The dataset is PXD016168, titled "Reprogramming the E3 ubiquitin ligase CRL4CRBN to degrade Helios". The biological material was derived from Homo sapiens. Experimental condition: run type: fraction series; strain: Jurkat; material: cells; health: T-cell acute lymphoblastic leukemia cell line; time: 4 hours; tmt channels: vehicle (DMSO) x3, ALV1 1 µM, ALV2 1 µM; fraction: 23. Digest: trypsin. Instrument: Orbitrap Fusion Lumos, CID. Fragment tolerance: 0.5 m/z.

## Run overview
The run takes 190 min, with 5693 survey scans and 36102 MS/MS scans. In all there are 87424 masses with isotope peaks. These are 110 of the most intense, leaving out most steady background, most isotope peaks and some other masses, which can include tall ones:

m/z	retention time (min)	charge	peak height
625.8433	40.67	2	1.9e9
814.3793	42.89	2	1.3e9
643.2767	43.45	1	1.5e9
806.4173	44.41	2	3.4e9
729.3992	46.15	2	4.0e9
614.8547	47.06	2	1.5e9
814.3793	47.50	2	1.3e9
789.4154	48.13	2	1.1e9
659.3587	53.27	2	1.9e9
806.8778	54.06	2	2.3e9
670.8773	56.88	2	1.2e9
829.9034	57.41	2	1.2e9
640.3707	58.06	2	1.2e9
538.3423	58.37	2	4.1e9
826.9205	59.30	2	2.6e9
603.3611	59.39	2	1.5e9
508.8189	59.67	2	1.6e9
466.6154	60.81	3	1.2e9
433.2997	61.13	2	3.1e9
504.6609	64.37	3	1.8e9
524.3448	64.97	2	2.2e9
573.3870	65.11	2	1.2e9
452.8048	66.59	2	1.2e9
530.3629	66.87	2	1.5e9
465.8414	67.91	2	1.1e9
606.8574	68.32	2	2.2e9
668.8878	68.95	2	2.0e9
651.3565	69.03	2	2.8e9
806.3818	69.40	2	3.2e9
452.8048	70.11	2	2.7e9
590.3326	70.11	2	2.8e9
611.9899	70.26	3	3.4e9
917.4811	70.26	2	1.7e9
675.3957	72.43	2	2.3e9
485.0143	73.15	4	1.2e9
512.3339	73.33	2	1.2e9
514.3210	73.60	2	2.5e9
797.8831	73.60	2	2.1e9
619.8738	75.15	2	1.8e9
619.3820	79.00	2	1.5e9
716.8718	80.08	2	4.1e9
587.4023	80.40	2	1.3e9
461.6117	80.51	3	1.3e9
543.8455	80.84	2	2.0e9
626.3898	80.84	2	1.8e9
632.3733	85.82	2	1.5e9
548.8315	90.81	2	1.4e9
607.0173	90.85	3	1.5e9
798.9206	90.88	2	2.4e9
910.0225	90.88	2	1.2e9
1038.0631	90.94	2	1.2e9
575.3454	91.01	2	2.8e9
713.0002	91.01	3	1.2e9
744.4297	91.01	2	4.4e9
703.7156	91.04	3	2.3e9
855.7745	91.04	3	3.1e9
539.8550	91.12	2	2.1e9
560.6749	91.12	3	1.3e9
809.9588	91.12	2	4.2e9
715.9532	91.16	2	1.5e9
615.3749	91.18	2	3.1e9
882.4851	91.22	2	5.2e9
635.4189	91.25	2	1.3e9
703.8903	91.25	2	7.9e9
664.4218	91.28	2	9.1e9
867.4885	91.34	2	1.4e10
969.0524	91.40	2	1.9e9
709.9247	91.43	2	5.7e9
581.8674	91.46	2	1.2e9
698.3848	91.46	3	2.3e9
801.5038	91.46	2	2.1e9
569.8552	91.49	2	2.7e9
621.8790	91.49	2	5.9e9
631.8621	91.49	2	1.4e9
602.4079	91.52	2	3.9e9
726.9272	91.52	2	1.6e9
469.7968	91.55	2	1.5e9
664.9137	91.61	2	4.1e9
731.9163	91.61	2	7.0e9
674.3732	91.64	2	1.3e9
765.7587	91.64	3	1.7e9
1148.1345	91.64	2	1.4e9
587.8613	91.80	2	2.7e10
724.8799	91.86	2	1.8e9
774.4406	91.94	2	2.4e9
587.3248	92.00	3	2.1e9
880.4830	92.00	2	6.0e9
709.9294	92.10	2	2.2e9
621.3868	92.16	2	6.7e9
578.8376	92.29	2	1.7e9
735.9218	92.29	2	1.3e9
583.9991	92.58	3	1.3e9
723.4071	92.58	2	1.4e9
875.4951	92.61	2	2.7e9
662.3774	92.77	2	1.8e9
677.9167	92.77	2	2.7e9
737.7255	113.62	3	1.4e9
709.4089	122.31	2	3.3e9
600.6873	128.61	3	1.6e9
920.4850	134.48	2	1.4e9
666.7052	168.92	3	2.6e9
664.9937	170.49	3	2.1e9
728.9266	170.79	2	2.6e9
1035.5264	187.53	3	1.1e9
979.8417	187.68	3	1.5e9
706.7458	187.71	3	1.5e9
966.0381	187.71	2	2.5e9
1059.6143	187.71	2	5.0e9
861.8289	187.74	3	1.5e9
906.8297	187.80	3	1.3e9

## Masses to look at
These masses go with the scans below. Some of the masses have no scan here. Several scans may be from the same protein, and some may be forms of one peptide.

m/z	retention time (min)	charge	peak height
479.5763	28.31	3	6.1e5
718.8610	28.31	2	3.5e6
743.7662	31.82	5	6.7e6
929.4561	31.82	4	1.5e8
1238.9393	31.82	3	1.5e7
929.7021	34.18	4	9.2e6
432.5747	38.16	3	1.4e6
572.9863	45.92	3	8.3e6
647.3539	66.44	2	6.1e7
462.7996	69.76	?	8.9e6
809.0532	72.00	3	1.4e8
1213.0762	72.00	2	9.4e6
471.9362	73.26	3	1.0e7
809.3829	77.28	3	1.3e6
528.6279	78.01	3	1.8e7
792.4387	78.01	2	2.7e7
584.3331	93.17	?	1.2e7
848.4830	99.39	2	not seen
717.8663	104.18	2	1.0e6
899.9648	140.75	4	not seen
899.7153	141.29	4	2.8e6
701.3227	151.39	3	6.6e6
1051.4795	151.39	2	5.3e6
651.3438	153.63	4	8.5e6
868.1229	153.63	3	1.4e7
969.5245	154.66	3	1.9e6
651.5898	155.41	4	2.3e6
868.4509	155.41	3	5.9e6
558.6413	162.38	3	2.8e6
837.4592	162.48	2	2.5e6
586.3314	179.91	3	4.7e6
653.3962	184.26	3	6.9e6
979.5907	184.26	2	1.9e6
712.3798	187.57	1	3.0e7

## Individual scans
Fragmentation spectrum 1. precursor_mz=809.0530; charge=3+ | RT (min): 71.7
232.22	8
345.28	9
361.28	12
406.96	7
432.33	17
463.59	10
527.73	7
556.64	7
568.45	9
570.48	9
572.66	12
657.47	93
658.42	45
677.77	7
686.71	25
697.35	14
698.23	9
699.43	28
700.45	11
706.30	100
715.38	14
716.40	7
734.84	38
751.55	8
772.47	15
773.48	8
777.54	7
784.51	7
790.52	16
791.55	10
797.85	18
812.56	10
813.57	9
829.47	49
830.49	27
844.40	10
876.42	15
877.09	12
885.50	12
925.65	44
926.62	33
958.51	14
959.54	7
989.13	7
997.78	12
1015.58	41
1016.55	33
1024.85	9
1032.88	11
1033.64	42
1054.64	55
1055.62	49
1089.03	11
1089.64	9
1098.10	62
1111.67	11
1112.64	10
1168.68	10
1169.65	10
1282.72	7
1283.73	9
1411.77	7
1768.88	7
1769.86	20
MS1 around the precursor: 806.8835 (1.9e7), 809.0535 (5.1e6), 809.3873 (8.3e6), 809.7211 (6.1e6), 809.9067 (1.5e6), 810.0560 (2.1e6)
Peaks accounted for: y2 +GR 232.22; y3 +E 361.28; y4 +A 432.33; y6 +PQ 657.47; y7 +D 772.47; y8 +G 829.47; y9 +E 958.51; y10 +G 1015.58; y11++ +Q 572.66; y14++ +GGN 686.71; b1 +(+229.16)-D 345.28; b3 +PQ 570.48; b4 +E 699.43; b5 +L 812.56; b5++ 406.96; b6 +L 925.65; b6++ 463.59; b7 +E 1054.64; b8 +G 1111.67; b8++ 556.64; b9 +G 1168.68; b10 +N 1282.72; b11++ +Q 706.30; b12++ +G 734.84; b15 +EGD 1768.88; b17++ +PQ 997.78; a5 784.51; y6 M+1 658.42; b4 M+1 700.45; y7 M+1 773.48; y8 M+1 830.49; b6 M+1 926.62; y9 M+1 959.54; y10 M+1 1016.55
ID: (+229.16)-DPQELLEGGNQGEGDPQAEGR
Est. probability: 99%

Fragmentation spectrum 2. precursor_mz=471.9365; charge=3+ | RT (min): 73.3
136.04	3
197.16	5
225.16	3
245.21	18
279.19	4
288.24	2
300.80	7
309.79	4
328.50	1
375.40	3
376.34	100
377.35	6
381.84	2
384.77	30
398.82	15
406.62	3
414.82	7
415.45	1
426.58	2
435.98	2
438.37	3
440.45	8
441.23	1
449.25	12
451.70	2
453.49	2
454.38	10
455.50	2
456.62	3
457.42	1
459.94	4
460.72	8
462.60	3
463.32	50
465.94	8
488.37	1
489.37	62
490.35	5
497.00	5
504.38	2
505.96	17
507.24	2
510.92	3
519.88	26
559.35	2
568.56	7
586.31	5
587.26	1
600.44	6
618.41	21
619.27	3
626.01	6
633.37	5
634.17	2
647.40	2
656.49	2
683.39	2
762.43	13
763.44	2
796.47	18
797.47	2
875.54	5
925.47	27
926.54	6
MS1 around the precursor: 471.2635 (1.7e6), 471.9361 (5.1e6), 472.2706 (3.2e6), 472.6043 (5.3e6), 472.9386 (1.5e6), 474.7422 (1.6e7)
Peaks accounted for: y1 +K(+229.16) 376.34; y2 +I 489.37; y2++ 245.21; y3 +E 618.41; y3++ 309.79; y5++ +PI 414.82; y8++ +GHL 568.56; y9++ +D 626.01; b2 +YD 279.19; b5 +GHL 586.31; b6 +P 683.39; b7 +I 796.47; b7++ 398.82; b8 +E 925.47; b8++ 463.32; b9++ +I 519.88; y3-H2O 600.44; b8-H2O++ 454.38; y1 M+1 377.35; y2 M+1 490.35; b5 M+1 587.26; y3 M+1 619.27; b7 M+1 797.47; b8 M+1 926.54
ID: YDGHLPIEIK(+229.16)
Est. probability: 99%

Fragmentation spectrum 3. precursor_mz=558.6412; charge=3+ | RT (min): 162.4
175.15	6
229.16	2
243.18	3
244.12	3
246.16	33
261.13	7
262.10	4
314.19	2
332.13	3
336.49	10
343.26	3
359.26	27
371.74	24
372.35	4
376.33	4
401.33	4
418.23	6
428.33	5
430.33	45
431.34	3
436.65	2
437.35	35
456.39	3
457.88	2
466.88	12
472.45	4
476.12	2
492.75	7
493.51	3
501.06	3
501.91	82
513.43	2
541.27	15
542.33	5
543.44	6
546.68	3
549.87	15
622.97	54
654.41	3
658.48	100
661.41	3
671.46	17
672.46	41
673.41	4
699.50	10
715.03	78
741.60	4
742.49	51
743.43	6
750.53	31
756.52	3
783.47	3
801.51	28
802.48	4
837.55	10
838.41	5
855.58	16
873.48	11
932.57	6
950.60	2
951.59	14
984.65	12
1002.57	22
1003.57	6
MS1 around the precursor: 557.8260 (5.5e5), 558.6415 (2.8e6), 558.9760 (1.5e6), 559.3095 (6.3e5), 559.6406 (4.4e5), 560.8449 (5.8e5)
Peaks accounted for: y1 +R 175.15; y2 +A 246.16; y3 +L 359.26; y4 +A 430.33; y6 +LE 672.46; y7 +E 801.51; y7++ 401.33; y8 +M 932.57; y8++ 466.88; b1 +(+229.16)-L 343.26; b2 +E 472.45; b3 +A 543.44; b4 +Q 671.46; b5 +A 742.49; b5++ 371.74; b6 +M 873.48; b6++ 437.35; b7 +E 1002.57; b7++ 501.91; b9++ +LE 622.97; b10++ +A 658.48; b11++ +L 715.03; b12++ +A 750.53; y2-NH3 229.16; y5-H2O 541.27; y7-H2O 783.47; b6-H2O 855.58; b6-H2O++ 428.33; b7-H2O 984.65; b4++ or y6++ 336.49; y4 M+1 431.34; y6 M+1 673.41; b5 M+1 743.43; y7 M+1 802.48
ID: (+229.16)-LEAQAMELEALAR
Est. probability: 99%

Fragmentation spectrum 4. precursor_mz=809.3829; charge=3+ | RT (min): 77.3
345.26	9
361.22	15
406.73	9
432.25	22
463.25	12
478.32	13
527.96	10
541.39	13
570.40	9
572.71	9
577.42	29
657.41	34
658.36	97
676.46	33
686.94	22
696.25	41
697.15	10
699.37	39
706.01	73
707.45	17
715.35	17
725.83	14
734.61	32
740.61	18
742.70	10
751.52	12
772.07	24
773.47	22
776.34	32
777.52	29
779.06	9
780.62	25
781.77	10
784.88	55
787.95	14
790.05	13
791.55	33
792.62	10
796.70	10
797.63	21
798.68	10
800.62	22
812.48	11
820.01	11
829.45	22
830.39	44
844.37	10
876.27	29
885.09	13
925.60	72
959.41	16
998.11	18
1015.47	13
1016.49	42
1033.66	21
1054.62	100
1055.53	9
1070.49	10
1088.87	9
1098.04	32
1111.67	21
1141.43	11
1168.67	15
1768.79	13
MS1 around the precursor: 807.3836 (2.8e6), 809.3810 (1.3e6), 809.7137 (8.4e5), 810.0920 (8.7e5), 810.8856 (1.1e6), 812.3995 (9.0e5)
Relative to scan 1, this peptide measures about 0.99 Da heavier. Recurring here: that scan's b11++, b12++, b15, b17++, y3, y4, y11++ and y14++.
Peaks accounted for: y3 +EGR 361.22; y4 +A 432.25; y6 +PQ(+0.98) 658.36; y7 +D 773.47; y8 +G 830.39; y9 +E 959.41; y10 +G 1016.49; y11++ +Q 572.71; y14++ +GGN 686.94; y15++ +E 751.52; b1 +(+229.16)-D 345.26; b3 +PQ 570.40; b4 +E 699.37; b5 +L 812.48; b6 +L 925.60; b7 +E 1054.62; b7++ 527.96; b8 +G 1111.67; b9 +G 1168.67; b11++ +NQ 706.01; b12++ +G 734.61; b15 +EGD 1768.79; b15++ 885.09; b17++ +PQ(+0.98) 998.11; b18++ +A 1033.66; b19++ +E 1098.04; b13-H2O++ 790.05; b7 M+1 1055.53
ID: (+229.16)-DPQELLEGGNQGEGDPQ(+0.98)AEGR
Est. probability: 98%

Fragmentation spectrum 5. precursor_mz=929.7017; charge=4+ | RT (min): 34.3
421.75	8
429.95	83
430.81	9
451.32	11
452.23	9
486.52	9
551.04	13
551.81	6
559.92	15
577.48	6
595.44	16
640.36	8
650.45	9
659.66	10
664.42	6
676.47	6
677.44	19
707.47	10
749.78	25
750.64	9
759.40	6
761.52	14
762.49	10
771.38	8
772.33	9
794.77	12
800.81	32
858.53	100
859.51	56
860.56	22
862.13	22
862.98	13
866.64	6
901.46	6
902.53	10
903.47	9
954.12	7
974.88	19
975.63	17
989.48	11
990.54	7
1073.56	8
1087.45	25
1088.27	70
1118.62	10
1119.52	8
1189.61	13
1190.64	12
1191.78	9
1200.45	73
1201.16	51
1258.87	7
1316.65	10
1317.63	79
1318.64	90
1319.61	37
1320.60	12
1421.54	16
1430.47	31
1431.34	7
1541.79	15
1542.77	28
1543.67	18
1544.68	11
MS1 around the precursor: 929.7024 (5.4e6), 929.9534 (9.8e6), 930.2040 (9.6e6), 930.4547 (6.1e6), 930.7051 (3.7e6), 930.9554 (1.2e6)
Peaks accounted for: y3 +SNK(+229.16) 577.48; y4 +S 664.42; y5 +P 761.52; y6 +P 858.53; y6++ 429.95; y8 +SQ 1073.56; y16++ 974.88; y18++ +PQ 1087.45; y20++ +PQ 1200.45; b6 759.40; b8 +TE 989.48; b9 +E 1118.62; b9++ 559.92; b10 +A 1189.61; b10++ 595.44; b11 +Q 1317.63; b13 +PQ 1542.77; y6 M+1 859.51; b8 M+1 990.54; b9 M+1 1119.52; b10 M+1 1190.64; b13 M+1 1543.67
ID: (+229.16)-DGGGENTEEAQPQPQPQPQPQ(+0.98)AQSQPPSSNK(+229.16)
Est. probability: 20%
Alternatives: (+229.16)-DGGGENTEEAQPQPQPQPQPQAQ(+0.98)SQPPSSNK(+229.16) 20%; (+229.16)-DGGGENTEEAQPQPQPQ(+0.98)PQPQAQSQPPSSNK(+229.16) 15%; (+229.16)-DGGGENTEEAQPQ(+0.98)PQPQPQPQAQSQPPSSNK(+229.16) 10%
Positional isomers that this scan does not fully resolve.

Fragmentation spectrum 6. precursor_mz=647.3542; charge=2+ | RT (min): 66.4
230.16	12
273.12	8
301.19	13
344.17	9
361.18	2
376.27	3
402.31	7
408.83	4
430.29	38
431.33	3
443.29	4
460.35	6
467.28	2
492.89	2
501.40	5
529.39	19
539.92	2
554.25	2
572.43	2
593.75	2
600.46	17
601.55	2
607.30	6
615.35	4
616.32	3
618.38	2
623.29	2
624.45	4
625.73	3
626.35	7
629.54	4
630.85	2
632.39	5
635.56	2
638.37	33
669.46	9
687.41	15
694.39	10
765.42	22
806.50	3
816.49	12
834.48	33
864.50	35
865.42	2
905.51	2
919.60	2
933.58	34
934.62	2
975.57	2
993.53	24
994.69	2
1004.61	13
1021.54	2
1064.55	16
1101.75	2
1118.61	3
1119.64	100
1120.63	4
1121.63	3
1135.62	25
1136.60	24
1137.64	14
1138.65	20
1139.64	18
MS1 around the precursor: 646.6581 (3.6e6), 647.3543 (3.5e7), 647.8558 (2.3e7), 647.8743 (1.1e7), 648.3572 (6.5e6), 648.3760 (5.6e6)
Peaks accounted for: y3 +ADR 361.18; y4 +V 460.35; y5 +F 607.30; y6 +S 694.39; y7 +A 765.42; y8 +V 864.50; y9 +E 993.53; b1 +(+229.16)-A 301.19; b2 +E 430.29; b3 +V 529.39; b4 +A 600.46; b5 +S 687.41; b6 +F 834.48; b7 +V 933.58; b8 +A 1004.61; b9 +D 1119.64; y3-NH3 344.17; y4-NH3 443.29; y9-H2O 975.57; b5-H2O 669.46; b6-H2O 816.49; b9-H2O 1101.75; a2 402.31; a3 501.40; a4 572.43; a6 806.50; p-H2O++ 638.37; b2 M+1 431.33; b4 M+1 601.55; y8 M+1 865.42; b7 M+1 934.62; y9 M+1 994.69; b9 M+1 1120.63
ID: (+229.16)-AEVASFVADR
Est. probability: 99%

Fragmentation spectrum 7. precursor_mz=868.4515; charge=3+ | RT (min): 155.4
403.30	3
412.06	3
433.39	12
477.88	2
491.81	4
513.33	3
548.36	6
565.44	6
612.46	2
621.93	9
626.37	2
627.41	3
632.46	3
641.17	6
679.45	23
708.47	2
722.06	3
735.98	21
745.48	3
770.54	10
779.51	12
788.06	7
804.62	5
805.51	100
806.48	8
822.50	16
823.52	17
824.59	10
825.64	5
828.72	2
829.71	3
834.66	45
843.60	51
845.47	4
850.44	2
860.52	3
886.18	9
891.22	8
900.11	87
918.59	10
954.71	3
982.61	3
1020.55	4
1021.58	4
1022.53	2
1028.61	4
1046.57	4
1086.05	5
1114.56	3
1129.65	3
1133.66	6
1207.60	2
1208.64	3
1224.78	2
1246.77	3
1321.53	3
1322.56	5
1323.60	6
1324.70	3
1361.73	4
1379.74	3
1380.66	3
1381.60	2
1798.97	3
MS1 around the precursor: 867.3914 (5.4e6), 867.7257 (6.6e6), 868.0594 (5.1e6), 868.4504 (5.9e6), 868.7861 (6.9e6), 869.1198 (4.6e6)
Peaks accounted for: y2 +GK(+229.16) 433.39; y3 +N(+0.98) 548.36; y4 +C(+57.02) 708.47; y5 +P 805.51; y5++ 403.30; y6 +I 918.59; y7 +Q 1046.57; y8 +S 1133.66; y9 +L 1246.77; y10 +D 1361.73; b6 845.47; b7 +H 982.61; b7++ 491.81; b8 +F 1129.65; b8++ 565.44; b9++ +I 621.93; b10++ +D 679.45; b11++ +L 735.98; b12++ +S 779.51; b13++ +Q 843.60; b14 +I 1798.97; b14++ 900.11; b17++ +PC(+57.02)N(+0.98) 1086.05; b18++ +G 1114.56; b3-H2O 513.33; b9-H2O 1224.78; b12-H2O++ 770.54; b13-H2O++ 834.66; b14-H2O++ 891.22; a4 632.46; y5 M+1 806.48
ID: (+229.16)-VMAEANHFIDLSQIPC(+57.02)N(+0.98)GK(+229.16)
Est. probability: 99%

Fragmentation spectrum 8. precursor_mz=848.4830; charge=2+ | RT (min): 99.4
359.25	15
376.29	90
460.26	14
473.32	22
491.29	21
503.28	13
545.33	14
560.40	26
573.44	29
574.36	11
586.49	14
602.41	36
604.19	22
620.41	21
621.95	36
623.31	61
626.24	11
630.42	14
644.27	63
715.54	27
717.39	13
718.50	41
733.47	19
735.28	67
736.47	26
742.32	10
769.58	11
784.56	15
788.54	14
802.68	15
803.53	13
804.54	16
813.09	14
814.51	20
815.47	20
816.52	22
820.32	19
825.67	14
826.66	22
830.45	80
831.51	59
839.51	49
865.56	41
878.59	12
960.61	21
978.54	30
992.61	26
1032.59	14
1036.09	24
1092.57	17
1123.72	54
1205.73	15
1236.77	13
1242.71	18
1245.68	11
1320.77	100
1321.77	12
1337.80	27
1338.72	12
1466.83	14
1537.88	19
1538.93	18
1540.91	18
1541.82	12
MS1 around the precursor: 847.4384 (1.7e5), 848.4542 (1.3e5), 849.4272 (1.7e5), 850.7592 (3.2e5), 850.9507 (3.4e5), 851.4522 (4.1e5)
Peaks accounted for: y1 +K(+229.16) 376.29; y2 +D 491.29; y4 +NI 718.50; y7 +YEI 1123.72; y8 +L 1236.77; y9 +T 1337.80; b1 +(+229.16)-E 359.25; b2 +T 460.26; b3 +L 573.44; b4 +Y 736.47; b5 +E 865.56; b6 +I 978.54; b7 +N 1092.57; b8 +I 1205.73; b9 +D 1320.77; y2-H2O 473.32; y5-NH3 814.51; a3 545.33; y6 or b6-H2O 960.61; p-H2O++ 839.51; b3 M+1 574.36; b9 M+1 1321.77; y9 M+1 1338.72
ID: (+229.16)-ETLYEINIDK(+229.16)
Est. probability: 99%

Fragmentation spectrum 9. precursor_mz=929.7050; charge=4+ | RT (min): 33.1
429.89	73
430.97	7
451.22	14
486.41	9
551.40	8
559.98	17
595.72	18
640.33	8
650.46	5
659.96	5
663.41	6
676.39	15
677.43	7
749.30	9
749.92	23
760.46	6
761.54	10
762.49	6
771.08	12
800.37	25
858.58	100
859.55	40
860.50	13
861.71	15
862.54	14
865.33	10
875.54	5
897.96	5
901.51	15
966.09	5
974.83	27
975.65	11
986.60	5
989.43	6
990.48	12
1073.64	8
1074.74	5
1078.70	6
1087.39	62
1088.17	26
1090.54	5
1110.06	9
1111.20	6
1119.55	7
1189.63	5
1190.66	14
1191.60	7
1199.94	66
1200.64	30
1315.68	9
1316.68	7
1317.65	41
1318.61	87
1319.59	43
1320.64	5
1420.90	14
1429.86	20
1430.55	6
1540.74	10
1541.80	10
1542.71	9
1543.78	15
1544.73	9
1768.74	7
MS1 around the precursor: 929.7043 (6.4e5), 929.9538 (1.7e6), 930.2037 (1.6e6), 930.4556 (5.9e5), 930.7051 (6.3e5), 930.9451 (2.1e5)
Peaks accounted for: y5 761.54; y6 +P 858.58; y6++ 429.89; y7 +Q 986.60; y8 +S 1073.64; y16++ 974.83; y18++ +PQ 1087.39; y20++ +PQ 1199.94; b6 760.46; b8 +TE 990.48; b9 +E 1119.55; b11 +AQ 1318.61; b11++ 659.96; b13 +PQ 1543.78; b15 +PQ 1768.74; b19++ 1110.06; b25++ 1429.86; b25-H2O++ 1420.90; b10 or y20-H2O++ 1190.66; y6 M+1 859.55; y8 M+1 1074.74; b11 M+1 1319.59; b13 M+1 1544.73
ID: (+229.16)-DGGGEN(+0.98)TEEAQPQPQPQPQPQAQSQPPSSNK(+229.16)
Est. probability: 50%
Alternatives: (+229.16)-DGGGENTEEAQPQPQ(+0.98)PQPQPQAQSQPPSSNK(+229.16) 5%
Positional isomers that this scan does not fully resolve.

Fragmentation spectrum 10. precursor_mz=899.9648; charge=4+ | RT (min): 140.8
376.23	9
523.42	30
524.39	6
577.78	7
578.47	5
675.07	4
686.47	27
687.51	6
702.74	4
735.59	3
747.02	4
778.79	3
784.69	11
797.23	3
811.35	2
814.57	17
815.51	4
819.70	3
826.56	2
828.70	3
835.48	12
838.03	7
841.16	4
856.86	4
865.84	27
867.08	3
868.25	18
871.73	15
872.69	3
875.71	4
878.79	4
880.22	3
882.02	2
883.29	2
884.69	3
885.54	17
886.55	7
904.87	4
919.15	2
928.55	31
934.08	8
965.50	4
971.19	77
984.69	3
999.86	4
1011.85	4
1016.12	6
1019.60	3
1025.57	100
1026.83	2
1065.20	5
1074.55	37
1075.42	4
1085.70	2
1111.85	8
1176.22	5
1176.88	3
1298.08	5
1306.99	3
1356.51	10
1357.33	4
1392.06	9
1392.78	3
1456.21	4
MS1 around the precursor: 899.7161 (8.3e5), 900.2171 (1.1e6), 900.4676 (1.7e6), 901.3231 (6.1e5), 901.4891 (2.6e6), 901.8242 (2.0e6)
Peaks accounted for: y1 +K(+229.16) 376.23; y2 +F 523.42; y3 +Y 686.47; y4 +Q 814.57; y5 +A 885.54; y6 +V 984.69; y7 +T 1085.70; b11++ 747.02; b13++ +QE 875.71; b14++ +S 919.15; b18++ 1111.85; b19++ +E 1176.22; b19+++ 784.69; b22++ +C(+57.02)TV 1356.51; b23++ +A 1392.06; b23+++ 928.55; b24+++ +Q 971.19; b25+++ +Y 1025.57; b26+++ +F 1074.55; y13-H2O++ or b21+++ 871.73; y2 M+1 524.39; y3 M+1 687.51; y4 M+1 815.51; y5 M+1 886.55
ID: (+229.16)-RPASHQTFPLQQESGQTVEC(+57.02)TVAQYFK(+229.16) at M+1
Est. probability: 85%
Alternatives: (+229.16)-RPASHQTFPLQQ(+0.98)ESGQTVEC(+57.02)TVAQYFK(+229.16) 5%
A deamidated peptide is hard to tell from a heavier isotope of the unmodified one.

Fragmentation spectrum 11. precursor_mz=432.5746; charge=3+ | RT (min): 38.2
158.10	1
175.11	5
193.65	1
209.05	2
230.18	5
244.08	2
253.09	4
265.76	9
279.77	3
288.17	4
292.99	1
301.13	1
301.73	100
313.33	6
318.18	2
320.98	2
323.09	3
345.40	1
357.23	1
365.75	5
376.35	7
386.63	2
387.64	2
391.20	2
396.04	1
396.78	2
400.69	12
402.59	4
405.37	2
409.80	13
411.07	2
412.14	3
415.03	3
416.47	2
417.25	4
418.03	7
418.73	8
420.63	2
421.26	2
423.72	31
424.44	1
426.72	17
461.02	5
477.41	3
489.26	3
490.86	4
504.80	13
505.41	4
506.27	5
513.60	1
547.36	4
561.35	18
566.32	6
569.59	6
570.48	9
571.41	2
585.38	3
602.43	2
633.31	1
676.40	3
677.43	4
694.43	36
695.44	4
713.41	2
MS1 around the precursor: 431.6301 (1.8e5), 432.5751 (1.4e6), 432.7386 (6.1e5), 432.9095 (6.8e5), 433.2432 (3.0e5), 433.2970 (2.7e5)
Peaks accounted for: y1 +R 175.11; y2 +L 288.17; y4 +MF 566.32; y5 +Q 694.43; b3 +(+229.16)-RTD 602.43; b3++ 301.73; b4++ +Q 365.75; b6++ +MF 504.80; b7++ +L 561.35; p-H2O+++ 426.72; y5 M+1 695.44
ID: (+229.16)-RTDQMFLR
Est. probability: 99%

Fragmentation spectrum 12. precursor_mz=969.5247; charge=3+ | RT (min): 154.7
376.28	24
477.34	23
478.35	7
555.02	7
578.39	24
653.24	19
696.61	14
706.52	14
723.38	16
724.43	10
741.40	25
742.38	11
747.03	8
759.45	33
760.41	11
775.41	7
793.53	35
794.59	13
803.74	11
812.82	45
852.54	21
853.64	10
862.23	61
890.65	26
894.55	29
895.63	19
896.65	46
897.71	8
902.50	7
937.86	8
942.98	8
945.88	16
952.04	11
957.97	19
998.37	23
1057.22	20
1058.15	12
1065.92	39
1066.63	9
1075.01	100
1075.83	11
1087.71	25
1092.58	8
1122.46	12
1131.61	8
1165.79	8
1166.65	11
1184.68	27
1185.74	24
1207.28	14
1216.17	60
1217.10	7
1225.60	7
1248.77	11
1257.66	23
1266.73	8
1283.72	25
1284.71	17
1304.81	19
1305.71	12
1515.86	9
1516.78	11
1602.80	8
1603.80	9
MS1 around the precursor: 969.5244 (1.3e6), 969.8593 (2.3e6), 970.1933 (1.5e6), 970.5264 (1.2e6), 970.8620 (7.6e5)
Peaks accounted for: y1 +K(+229.16) 376.28; y2 +T 477.34; y3 +T 578.39; y4 +Q 706.52; y5 +S 793.53; y6 +T 894.55; y8++ +TL 555.02; y10 +PV 1304.81; y11++ +S 696.61; y12++ +T 747.03; y13++ +M 812.82; y14++ +V 862.23; y18++ 1075.01; y19++ +L 1131.61; y21++ +TS 1225.60; b8 759.45; b12 1184.68; b13 +V 1283.72; b15 +MT 1515.86; b16 +S 1602.80; y5-H2O 775.41; y15-H2O++ 902.50; b8-H2O 741.40; b12-H2O 1166.65; y2 M+1 478.35; b8-H2O M+1 742.38; b8 M+1 760.41; y5 M+1 794.59; y6 M+1 895.63; b12 M+1 1185.74; b13 M+1 1284.71; y10 M+1 1305.71; b16 M+1 1603.80
ID: TTPSATSLPQTVVMTSPVTLTSQTTK(+229.16)
Est. probability: 99%

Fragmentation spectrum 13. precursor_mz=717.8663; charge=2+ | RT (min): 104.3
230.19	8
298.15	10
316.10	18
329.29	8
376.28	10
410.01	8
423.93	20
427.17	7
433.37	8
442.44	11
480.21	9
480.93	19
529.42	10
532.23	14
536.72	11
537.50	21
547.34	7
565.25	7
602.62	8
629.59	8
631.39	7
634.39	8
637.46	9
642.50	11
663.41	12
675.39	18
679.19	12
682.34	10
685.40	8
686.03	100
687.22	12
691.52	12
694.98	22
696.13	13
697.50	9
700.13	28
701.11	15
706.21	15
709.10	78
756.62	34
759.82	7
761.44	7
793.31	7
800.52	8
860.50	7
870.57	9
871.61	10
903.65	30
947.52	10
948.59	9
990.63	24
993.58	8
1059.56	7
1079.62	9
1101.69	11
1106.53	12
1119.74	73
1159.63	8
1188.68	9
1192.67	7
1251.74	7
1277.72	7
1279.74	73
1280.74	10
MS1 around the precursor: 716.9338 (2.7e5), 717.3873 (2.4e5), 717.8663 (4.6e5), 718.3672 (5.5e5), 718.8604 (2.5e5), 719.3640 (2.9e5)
Peaks accounted for: y2 +C(+57.02)H 316.10; y4 +SE 532.23; y5 +F 679.19; y6 +N 793.31; y8 +SL 993.58; y9 +L 1106.53; b1 +(+229.16)-V 329.29; b2 +L 442.44; b3 +S 529.42; b4 +L 642.50; b5 +N 756.62; b6 +F 903.65; b7 +S 990.63; b8 +E 1119.74; b9 +C(+57.02) 1279.74; y2-H2O 298.15; y3-H2O 427.17; b8-H2O 1101.69; a9 1251.74; p-H2O++ 709.10; b9 M+1 1280.74
ID: (+229.16)-VLSLNFSEC(+57.02)H
Est. probability: 99%

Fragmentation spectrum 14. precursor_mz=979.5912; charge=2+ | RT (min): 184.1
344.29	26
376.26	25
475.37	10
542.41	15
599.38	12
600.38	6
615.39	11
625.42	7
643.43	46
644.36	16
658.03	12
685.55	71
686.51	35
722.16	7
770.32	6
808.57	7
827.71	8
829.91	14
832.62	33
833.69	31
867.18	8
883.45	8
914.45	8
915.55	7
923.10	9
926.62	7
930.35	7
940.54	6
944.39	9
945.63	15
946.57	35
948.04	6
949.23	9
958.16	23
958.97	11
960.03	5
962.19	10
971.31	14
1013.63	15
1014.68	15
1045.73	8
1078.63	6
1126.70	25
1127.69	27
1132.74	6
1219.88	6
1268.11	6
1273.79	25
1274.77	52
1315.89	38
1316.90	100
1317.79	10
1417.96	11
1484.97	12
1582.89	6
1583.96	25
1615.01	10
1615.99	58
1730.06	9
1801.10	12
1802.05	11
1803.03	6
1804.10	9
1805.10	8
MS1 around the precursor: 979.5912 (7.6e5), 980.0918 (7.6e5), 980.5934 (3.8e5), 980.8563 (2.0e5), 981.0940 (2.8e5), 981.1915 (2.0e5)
Peaks accounted for: y1 +K(+229.16) 376.26; y2 +V 475.37; y4 +PL 685.55; y5 +F 832.62; y6 +I 945.63; y10 1315.89; y13 +PTT 1615.01; b1 +(+229.16)-N 344.29; b3 +PT 542.41; b4 +T 643.43; b7 +PSS 914.45; b8 +V 1013.63; b9 +I 1126.70; b10 +F 1273.79; b13 +PLV 1582.89; b4-H2O 625.42; a4 615.39; b4 M+1 644.36; y4 M+1 686.51
ID: (+229.16)-NPTTPSSVIFPLVK(+229.16)
Est. probability: 99%

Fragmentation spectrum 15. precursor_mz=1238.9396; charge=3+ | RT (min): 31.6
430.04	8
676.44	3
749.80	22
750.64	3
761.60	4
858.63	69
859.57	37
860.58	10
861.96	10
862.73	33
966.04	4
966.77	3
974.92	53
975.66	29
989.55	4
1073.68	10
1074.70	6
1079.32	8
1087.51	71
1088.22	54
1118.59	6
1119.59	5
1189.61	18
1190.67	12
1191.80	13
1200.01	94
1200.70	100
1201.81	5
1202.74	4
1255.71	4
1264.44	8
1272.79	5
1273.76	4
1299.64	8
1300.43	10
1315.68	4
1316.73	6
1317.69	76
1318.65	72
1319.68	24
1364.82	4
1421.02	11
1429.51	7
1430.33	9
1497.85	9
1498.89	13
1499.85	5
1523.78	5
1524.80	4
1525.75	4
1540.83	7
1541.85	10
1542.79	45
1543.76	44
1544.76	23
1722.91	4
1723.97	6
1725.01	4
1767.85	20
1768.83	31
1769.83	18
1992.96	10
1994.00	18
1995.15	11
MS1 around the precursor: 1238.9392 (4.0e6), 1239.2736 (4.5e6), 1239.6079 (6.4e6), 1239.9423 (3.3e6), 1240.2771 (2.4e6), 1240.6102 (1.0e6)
Peaks accounted for: y5 761.60; y6 +P 858.63; y6++ 430.04; y8 +SQ 1073.68; y10 +AQ 1272.79; y12 +PQ 1497.85; y12++ 749.80; y14 +PQ 1722.91; y14++ 861.96; y16++ +PQ 974.92; y18++ +PQ 1087.51; y20++ +PQ 1200.01; b8 989.55; b9 +E 1118.59; b10 +A 1189.61; b11 +Q 1317.69; b13 +PQ 1542.79; b15 +PQ 1767.85; b17 +PQ 1992.96; b25++ 1429.51; y10-NH3 1255.71; b11-H2O or y22++ 1299.64; y6 M+1 859.57; y8 M+1 1074.70; b10 M+1 1190.67; y10 M+1 1273.76; b11 M+1 1318.65; b13 M+1 1543.76
ID: (+229.16)-DGGGENTEEAQPQPQPQPQPQAQSQPPSSNK(+229.16)
Est. probability: 90%

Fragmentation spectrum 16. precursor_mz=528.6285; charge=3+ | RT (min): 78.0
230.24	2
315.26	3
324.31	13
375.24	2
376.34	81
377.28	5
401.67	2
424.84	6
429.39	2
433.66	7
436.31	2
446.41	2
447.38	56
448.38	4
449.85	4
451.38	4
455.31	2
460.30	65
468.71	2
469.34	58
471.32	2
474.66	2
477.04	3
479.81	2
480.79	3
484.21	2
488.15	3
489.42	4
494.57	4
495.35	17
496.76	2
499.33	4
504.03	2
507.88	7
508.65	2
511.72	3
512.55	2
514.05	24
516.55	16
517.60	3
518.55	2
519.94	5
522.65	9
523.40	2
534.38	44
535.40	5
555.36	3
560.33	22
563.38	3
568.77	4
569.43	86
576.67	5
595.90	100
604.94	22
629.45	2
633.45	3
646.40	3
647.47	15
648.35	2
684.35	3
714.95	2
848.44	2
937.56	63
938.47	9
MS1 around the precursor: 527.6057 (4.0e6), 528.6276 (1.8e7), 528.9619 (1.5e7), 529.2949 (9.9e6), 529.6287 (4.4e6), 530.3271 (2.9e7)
Peaks accounted for: y1 +K(+229.16) 376.34; y2 +A 447.38; y3 +S 534.38; y4 +I 647.47; y4++ 324.31; b3 +(+229.16)-DAF 563.38; b7 937.56; b7++ 469.34; b9++ +IS 569.43; b10++ +A 604.94; y2-H2O 429.39; b4-H2O 646.40; b6-H2O 848.44; b9-H2O++ 560.33; b10-H2O++ 595.90; b7-H2O++ or y7++ 460.30; p-H2O+++ 522.65; y1 M+1 377.28; y2 M+1 448.38; y4 M+1 648.35; b7 M+1 938.47
ID: (+229.16)-DAFTDSAISAK(+229.16)
Est. probability: 99%

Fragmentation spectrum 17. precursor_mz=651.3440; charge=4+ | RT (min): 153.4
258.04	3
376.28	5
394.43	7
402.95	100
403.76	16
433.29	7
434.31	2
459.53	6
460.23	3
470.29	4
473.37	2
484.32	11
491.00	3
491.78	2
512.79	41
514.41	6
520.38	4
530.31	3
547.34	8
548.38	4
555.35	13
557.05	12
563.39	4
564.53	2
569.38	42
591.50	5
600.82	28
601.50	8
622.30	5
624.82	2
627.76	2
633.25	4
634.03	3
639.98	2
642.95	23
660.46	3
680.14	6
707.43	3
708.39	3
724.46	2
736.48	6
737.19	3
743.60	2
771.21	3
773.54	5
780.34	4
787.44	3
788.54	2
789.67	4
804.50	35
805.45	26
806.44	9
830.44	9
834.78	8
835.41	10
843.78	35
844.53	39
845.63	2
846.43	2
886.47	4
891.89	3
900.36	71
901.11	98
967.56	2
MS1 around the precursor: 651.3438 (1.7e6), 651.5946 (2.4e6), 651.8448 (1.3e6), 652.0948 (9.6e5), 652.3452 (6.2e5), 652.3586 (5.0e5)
Relative to scan 7, this peptide measures about 0.99 Da lighter. Recurring here: that scan's b13++, b14++, y2 and y5++.
Peaks accounted for: y1 +K(+229.16) 376.28; y2 +G 433.29; y3 +N 547.34; y4 +C(+57.02) 707.43; y5 +P 804.50; y5++ 402.95; b2 +(+229.16)-VM 460.23; b4 +AE 660.46; b13++ 843.78; b14++ +I 900.36; b13-H2O++ or b13-NH3++ 834.78; y2 M+1 434.31; y3 M+1 548.38
ID: (+229.16)-VMAEANHFIDLSQIPC(+57.02)NGK(+229.16)
Est. probability: 99%

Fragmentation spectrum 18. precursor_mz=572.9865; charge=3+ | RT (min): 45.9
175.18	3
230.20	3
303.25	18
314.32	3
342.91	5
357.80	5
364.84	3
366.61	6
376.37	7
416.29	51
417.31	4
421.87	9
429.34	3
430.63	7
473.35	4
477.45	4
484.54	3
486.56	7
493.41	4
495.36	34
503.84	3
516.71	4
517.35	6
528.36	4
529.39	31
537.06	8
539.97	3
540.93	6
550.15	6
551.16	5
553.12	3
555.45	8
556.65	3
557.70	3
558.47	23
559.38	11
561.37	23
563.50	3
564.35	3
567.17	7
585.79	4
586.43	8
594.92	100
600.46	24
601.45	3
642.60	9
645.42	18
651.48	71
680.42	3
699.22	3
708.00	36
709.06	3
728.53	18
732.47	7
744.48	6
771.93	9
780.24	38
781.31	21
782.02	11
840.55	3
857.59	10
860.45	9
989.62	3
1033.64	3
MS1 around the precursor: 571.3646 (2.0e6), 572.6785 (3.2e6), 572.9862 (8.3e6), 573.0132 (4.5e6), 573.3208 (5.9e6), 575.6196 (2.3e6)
Peaks accounted for: y1 +R 175.18; y2 +Q 303.25; y3 +L 416.29; y4 +I 529.39; y5 +A 600.46; y6 +Q 728.53; y6++ 364.84; y7 +E 857.59; y7++ 429.34; y8++ +Q 493.41; y9++ +S 537.06; b3 +(+229.16)-VTS 517.35; b4 +Q 645.42; b5 +S 732.47; b6 +Q 860.45; b7 +E 989.62; b7++ 495.36; b9++ +QA 594.92; b10++ +I 651.48; b11++ +L 708.00; b12++ +Q 771.93; y7-NH3 840.55; b6-H2O++ 421.87; b10-H2O++ 642.60; y3 M+1 417.31; y5 M+1 601.45
ID: (+229.16)-VTSQSQEQAILQR
Est. probability: 99%

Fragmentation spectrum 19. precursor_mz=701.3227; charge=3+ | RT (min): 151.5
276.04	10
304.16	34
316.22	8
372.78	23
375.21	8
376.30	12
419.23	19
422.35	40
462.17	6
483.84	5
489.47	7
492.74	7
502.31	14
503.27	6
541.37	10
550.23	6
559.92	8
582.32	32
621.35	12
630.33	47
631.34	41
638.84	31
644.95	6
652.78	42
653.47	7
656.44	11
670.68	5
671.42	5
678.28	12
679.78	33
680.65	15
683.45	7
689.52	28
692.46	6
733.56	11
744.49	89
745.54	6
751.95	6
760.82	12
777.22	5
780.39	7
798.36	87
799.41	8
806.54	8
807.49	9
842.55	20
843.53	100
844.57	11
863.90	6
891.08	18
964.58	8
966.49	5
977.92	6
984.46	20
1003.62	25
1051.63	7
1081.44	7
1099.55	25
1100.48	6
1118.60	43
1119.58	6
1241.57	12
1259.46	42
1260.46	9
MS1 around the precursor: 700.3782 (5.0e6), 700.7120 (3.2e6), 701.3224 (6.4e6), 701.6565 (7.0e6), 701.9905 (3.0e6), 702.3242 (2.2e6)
Peaks accounted for: y2 +ER 304.16; y3 +D 419.23; y4 +Y 582.32; y6 +TD 798.36; y7 +W 984.46; y7++ 492.74; y8 +D 1099.55; y8++ 550.23; y9 +C(+57.02) 1259.46; y9++ 630.33; y10++ +V 679.78; b4 744.49; b4++ 372.78; b5 +V 843.53; b5++ 422.35; b6 +C(+57.02) 1003.62; b6++ 502.31; b7 +D 1118.60; b7++ 559.92; b8++ +W 652.78; b10++ +TD 760.82; b11++ +Y 842.55; b13++ +DE 964.58; y6-H2O 780.39; y7-H2O 966.49; y7-H2O++ 483.84; y8-H2O 1081.44; y8-H2O++ 541.37; y9-H2O++ 621.35; b10-H2O++ 751.95; b12-H2O++ 891.08; b4 M+1 745.54; y6 M+1 799.41; b5 M+1 844.57; y8 M+1 1100.48; b7 M+1 1119.58; y9 M+1 1260.46
ID: (+229.16)-C(+57.02)LQIVC(+57.02)DWTDYDER
Est. probability: 99%

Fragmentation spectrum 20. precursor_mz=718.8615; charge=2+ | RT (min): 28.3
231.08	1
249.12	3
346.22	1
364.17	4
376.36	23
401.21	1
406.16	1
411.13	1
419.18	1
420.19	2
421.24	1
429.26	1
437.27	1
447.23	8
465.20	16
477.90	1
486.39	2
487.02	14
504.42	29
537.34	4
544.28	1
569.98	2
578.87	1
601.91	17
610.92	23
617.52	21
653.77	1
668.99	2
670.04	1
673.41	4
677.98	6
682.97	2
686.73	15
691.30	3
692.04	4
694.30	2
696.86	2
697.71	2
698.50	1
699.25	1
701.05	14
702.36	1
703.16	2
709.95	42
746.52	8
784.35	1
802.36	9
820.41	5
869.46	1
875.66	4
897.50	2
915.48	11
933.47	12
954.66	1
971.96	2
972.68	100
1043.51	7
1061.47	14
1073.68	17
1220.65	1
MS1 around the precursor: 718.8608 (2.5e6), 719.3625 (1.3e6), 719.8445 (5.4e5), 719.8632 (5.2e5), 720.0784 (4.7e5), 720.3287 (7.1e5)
Peaks accounted for: y1 +K(+229.16) 376.36; y2 +Q 504.42; y3 +L 617.52; y4 +E 746.52; y5 +E 875.66; y6 +P 972.68; y6++ 487.02; y7 +T 1073.68; y7++ 537.34; y8++ +M(+15.99) 610.92; b3 +SEM(+15.99) 364.17; b4 +T 465.20; b6 +PE 691.30; b7 +E 820.41; b8 +L 933.47; b9 +Q 1061.47; y8-H2O++ 601.91; b4-H2O 447.23; b6-H2O 673.41; b7-H2O 802.36; b8-H2O 915.48; b9-H2O 1043.51; p-H2O++ 709.95
ID: SEM(+15.99)TPEELQK(+229.16)
Est. probability: 99%

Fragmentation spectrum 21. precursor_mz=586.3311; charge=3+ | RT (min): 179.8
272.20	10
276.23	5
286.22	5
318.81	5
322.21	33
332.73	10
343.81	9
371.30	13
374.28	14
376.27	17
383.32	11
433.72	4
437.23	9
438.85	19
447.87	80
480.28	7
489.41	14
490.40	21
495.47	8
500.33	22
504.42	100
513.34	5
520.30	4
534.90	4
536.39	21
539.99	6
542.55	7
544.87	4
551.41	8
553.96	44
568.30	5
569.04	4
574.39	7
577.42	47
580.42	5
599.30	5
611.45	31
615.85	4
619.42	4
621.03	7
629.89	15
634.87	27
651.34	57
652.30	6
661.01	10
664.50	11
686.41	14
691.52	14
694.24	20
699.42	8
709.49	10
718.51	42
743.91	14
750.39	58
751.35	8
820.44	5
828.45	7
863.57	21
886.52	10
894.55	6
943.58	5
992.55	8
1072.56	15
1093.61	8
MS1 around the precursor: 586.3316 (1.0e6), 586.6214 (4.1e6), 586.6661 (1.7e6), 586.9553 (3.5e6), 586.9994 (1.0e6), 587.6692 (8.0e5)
Peaks accounted for: y2 +FR 322.21; y3 +D 437.23; y4 +V 536.39; y5 +D 651.34; y6 +V 750.39; y7 +L 863.57; y8 +E 992.55; y9 +T 1093.61; b2 +(+229.16)-LH 480.28; b3 +A 551.41; b3++ 276.23; b4 +L 664.50; b4++ 332.73; b5++ +T 383.32; b6 +E 894.55; b6++ 447.87; b7++ +L 504.42; b8++ +V 553.96; b9++ +D 611.45; b10++ +V 661.01; b11++ +D 718.51; b6-H2O++ 438.85; b7-H2O++ 495.47; b8-H2O++ 544.87; b11-H2O++ 709.49; y5 M+1 652.30; y6 M+1 751.35
ID: (+229.16)-LHALTELVDVDFR
Est. probability: 99%

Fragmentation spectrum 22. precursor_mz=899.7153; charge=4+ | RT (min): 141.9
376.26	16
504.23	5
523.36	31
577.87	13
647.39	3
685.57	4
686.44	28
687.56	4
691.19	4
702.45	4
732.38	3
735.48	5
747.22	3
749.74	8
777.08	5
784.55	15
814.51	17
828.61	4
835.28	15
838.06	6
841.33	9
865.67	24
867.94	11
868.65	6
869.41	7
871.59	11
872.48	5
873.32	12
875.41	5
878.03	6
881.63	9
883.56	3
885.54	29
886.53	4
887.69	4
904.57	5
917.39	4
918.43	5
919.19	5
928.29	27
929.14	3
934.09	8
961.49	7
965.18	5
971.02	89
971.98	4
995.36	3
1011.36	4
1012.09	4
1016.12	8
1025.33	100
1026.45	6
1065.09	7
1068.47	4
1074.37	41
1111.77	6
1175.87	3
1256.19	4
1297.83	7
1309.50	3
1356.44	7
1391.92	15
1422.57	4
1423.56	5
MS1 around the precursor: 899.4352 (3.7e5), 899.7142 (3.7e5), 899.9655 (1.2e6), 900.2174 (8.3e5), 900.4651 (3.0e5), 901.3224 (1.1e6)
Peaks accounted for: y1 +K(+229.16) 376.26; y2 +F 523.36; y3 +Y 686.44; y4 +Q 814.51; y5 +A 885.54; b8++ 577.87; b13++ 875.41; b18++ 1111.77; b19+++ +E 784.55; b20++ +C(+57.02) 1256.19; b22++ +TV 1356.44; b23++ +A 1391.92; b23+++ 928.29; b24+++ +Q 971.02; b25+++ +Y 1025.33; b26+++ +F 1074.37; y13-H2O++ or b21+++ 871.59; y3 M+1 687.56; y5 M+1 886.53
ID: (+229.16)-RPASHQTFPLQQESGQTVEC(+57.02)TVAQYFK(+229.16)
Est. probability: 99%

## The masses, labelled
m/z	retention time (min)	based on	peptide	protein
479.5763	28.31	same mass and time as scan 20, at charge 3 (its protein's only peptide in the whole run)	SEM(+15.99)TPEELQK(+229.16)	SNRPD2 (rests on one peptide)
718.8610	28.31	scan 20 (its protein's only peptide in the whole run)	SEM(+15.99)TPEELQK(+229.16)	SNRPD2 (rests on one peptide)
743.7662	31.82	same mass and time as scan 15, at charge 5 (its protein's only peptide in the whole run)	(+229.16)-DGGGENTEEAQPQPQPQPQPQAQSQPPSSNK(+229.16)	PPP2R5D (rests on one peptide)
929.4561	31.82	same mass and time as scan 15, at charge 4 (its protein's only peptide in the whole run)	(+229.16)-DGGGENTEEAQPQPQPQPQPQAQSQPPSSNK(+229.16)	PPP2R5D (rests on one peptide)
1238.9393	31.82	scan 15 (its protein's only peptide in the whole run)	(+229.16)-DGGGENTEEAQPQPQPQPQPQAQSQPPSSNK(+229.16)	PPP2R5D (rests on one peptide)
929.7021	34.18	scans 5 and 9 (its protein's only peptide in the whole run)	(+229.16)-DGGGEN(+0.98)TEEAQPQPQPQPQPQAQSQPPSSNK(+229.16) (only a guess)	PPP2R5D, if the peptide is right (rests on one peptide)
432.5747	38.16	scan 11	(+229.16)-RTDQMFLR	PPM1F
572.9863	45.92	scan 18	(+229.16)-VTSQSQEQAILQR	CCHCR1
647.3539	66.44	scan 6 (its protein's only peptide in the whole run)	(+229.16)-AEVASFVADR	SAC3D1 (rests on one peptide)
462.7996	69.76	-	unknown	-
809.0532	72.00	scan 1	(+229.16)-DPQELLEGGNQGEGDPQAEGR	PPM1F
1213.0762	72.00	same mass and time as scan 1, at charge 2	(+229.16)-DPQELLEGGNQGEGDPQAEGR	PPM1F
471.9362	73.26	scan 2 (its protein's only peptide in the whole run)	YDGHLPIEIK(+229.16)	NAMPT (rests on one peptide)
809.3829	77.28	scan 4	(+229.16)-DPQELLEGGNQGEGDPQ(+0.98)AEGR	PPM1F
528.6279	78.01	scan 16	(+229.16)-DAFTDSAISAK(+229.16)	ATXN2
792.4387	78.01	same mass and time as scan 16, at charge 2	(+229.16)-DAFTDSAISAK(+229.16)	ATXN2
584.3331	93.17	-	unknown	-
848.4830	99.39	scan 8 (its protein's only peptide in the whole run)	(+229.16)-ETLYEINIDK(+229.16)	CERK (rests on one peptide)
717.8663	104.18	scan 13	(+229.16)-VLSLNFSEC(+57.02)H	G3BP2
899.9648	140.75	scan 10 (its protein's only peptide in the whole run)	(+229.16)-RPASHQTFPLQQESGQTVEC(+57.02)TVAQYFK(+229.16) at M+1	AGO2 (rests on one peptide)
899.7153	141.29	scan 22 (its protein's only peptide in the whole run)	(+229.16)-RPASHQTFPLQQESGQTVEC(+57.02)TVAQYFK(+229.16)	AGO2 (rests on one peptide)
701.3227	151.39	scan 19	(+229.16)-C(+57.02)LQIVC(+57.02)DWTDYDER	OGT
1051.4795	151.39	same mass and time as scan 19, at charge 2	(+229.16)-C(+57.02)LQIVC(+57.02)DWTDYDER	OGT
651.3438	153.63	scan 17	(+229.16)-VMAEANHFIDLSQIPC(+57.02)NGK(+229.16)	OGT
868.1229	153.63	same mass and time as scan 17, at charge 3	(+229.16)-VMAEANHFIDLSQIPC(+57.02)NGK(+229.16)	OGT
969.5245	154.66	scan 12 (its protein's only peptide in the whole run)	TTPSATSLPQTVVMTSPVTLTSQTTK(+229.16)	ATF1 (rests on one peptide)
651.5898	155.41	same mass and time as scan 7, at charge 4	(+229.16)-VMAEANHFIDLSQIPC(+57.02)N(+0.98)GK(+229.16)	OGT
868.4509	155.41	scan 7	(+229.16)-VMAEANHFIDLSQIPC(+57.02)N(+0.98)GK(+229.16)	OGT
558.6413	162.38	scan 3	(+229.16)-LEAQAMELEALAR	CCHCR1
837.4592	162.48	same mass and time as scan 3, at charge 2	(+229.16)-LEAQAMELEALAR	CCHCR1
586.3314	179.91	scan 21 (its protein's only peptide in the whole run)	(+229.16)-LHALTELVDVDFR	CEP72 (rests on one peptide)
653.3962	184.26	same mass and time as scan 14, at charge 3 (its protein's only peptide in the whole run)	(+229.16)-NPTTPSSVIFPLVK(+229.16)	MIS18BP1 (rests on one peptide)
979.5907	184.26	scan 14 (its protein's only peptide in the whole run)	(+229.16)-NPTTPSSVIFPLVK(+229.16)	MIS18BP1 (rests on one peptide)
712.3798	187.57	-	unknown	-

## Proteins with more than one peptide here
- Scans 1, 4 and 11: 2 peptides of Protein phosphatase 1F (PPM1F, P49593). These scans cover residues 237-244 and 415-435 of its 454 residues.
- Scans 3 and 18: 2 peptides of Coiled-coil alpha-helical rod protein 1 (CCHCR1, Q8TD31). These scans cover residues 122-134 and 373-385 of its 782 residues.
- Scans 7, 17 and 19: 2 peptides of UDP-N-acetylglucosamine--peptide N-acetylglucosaminyltransferase 110 kDa subunit (OGT, O15294). These scans cover residues 472-485 and 605-623 of its 1046 residues.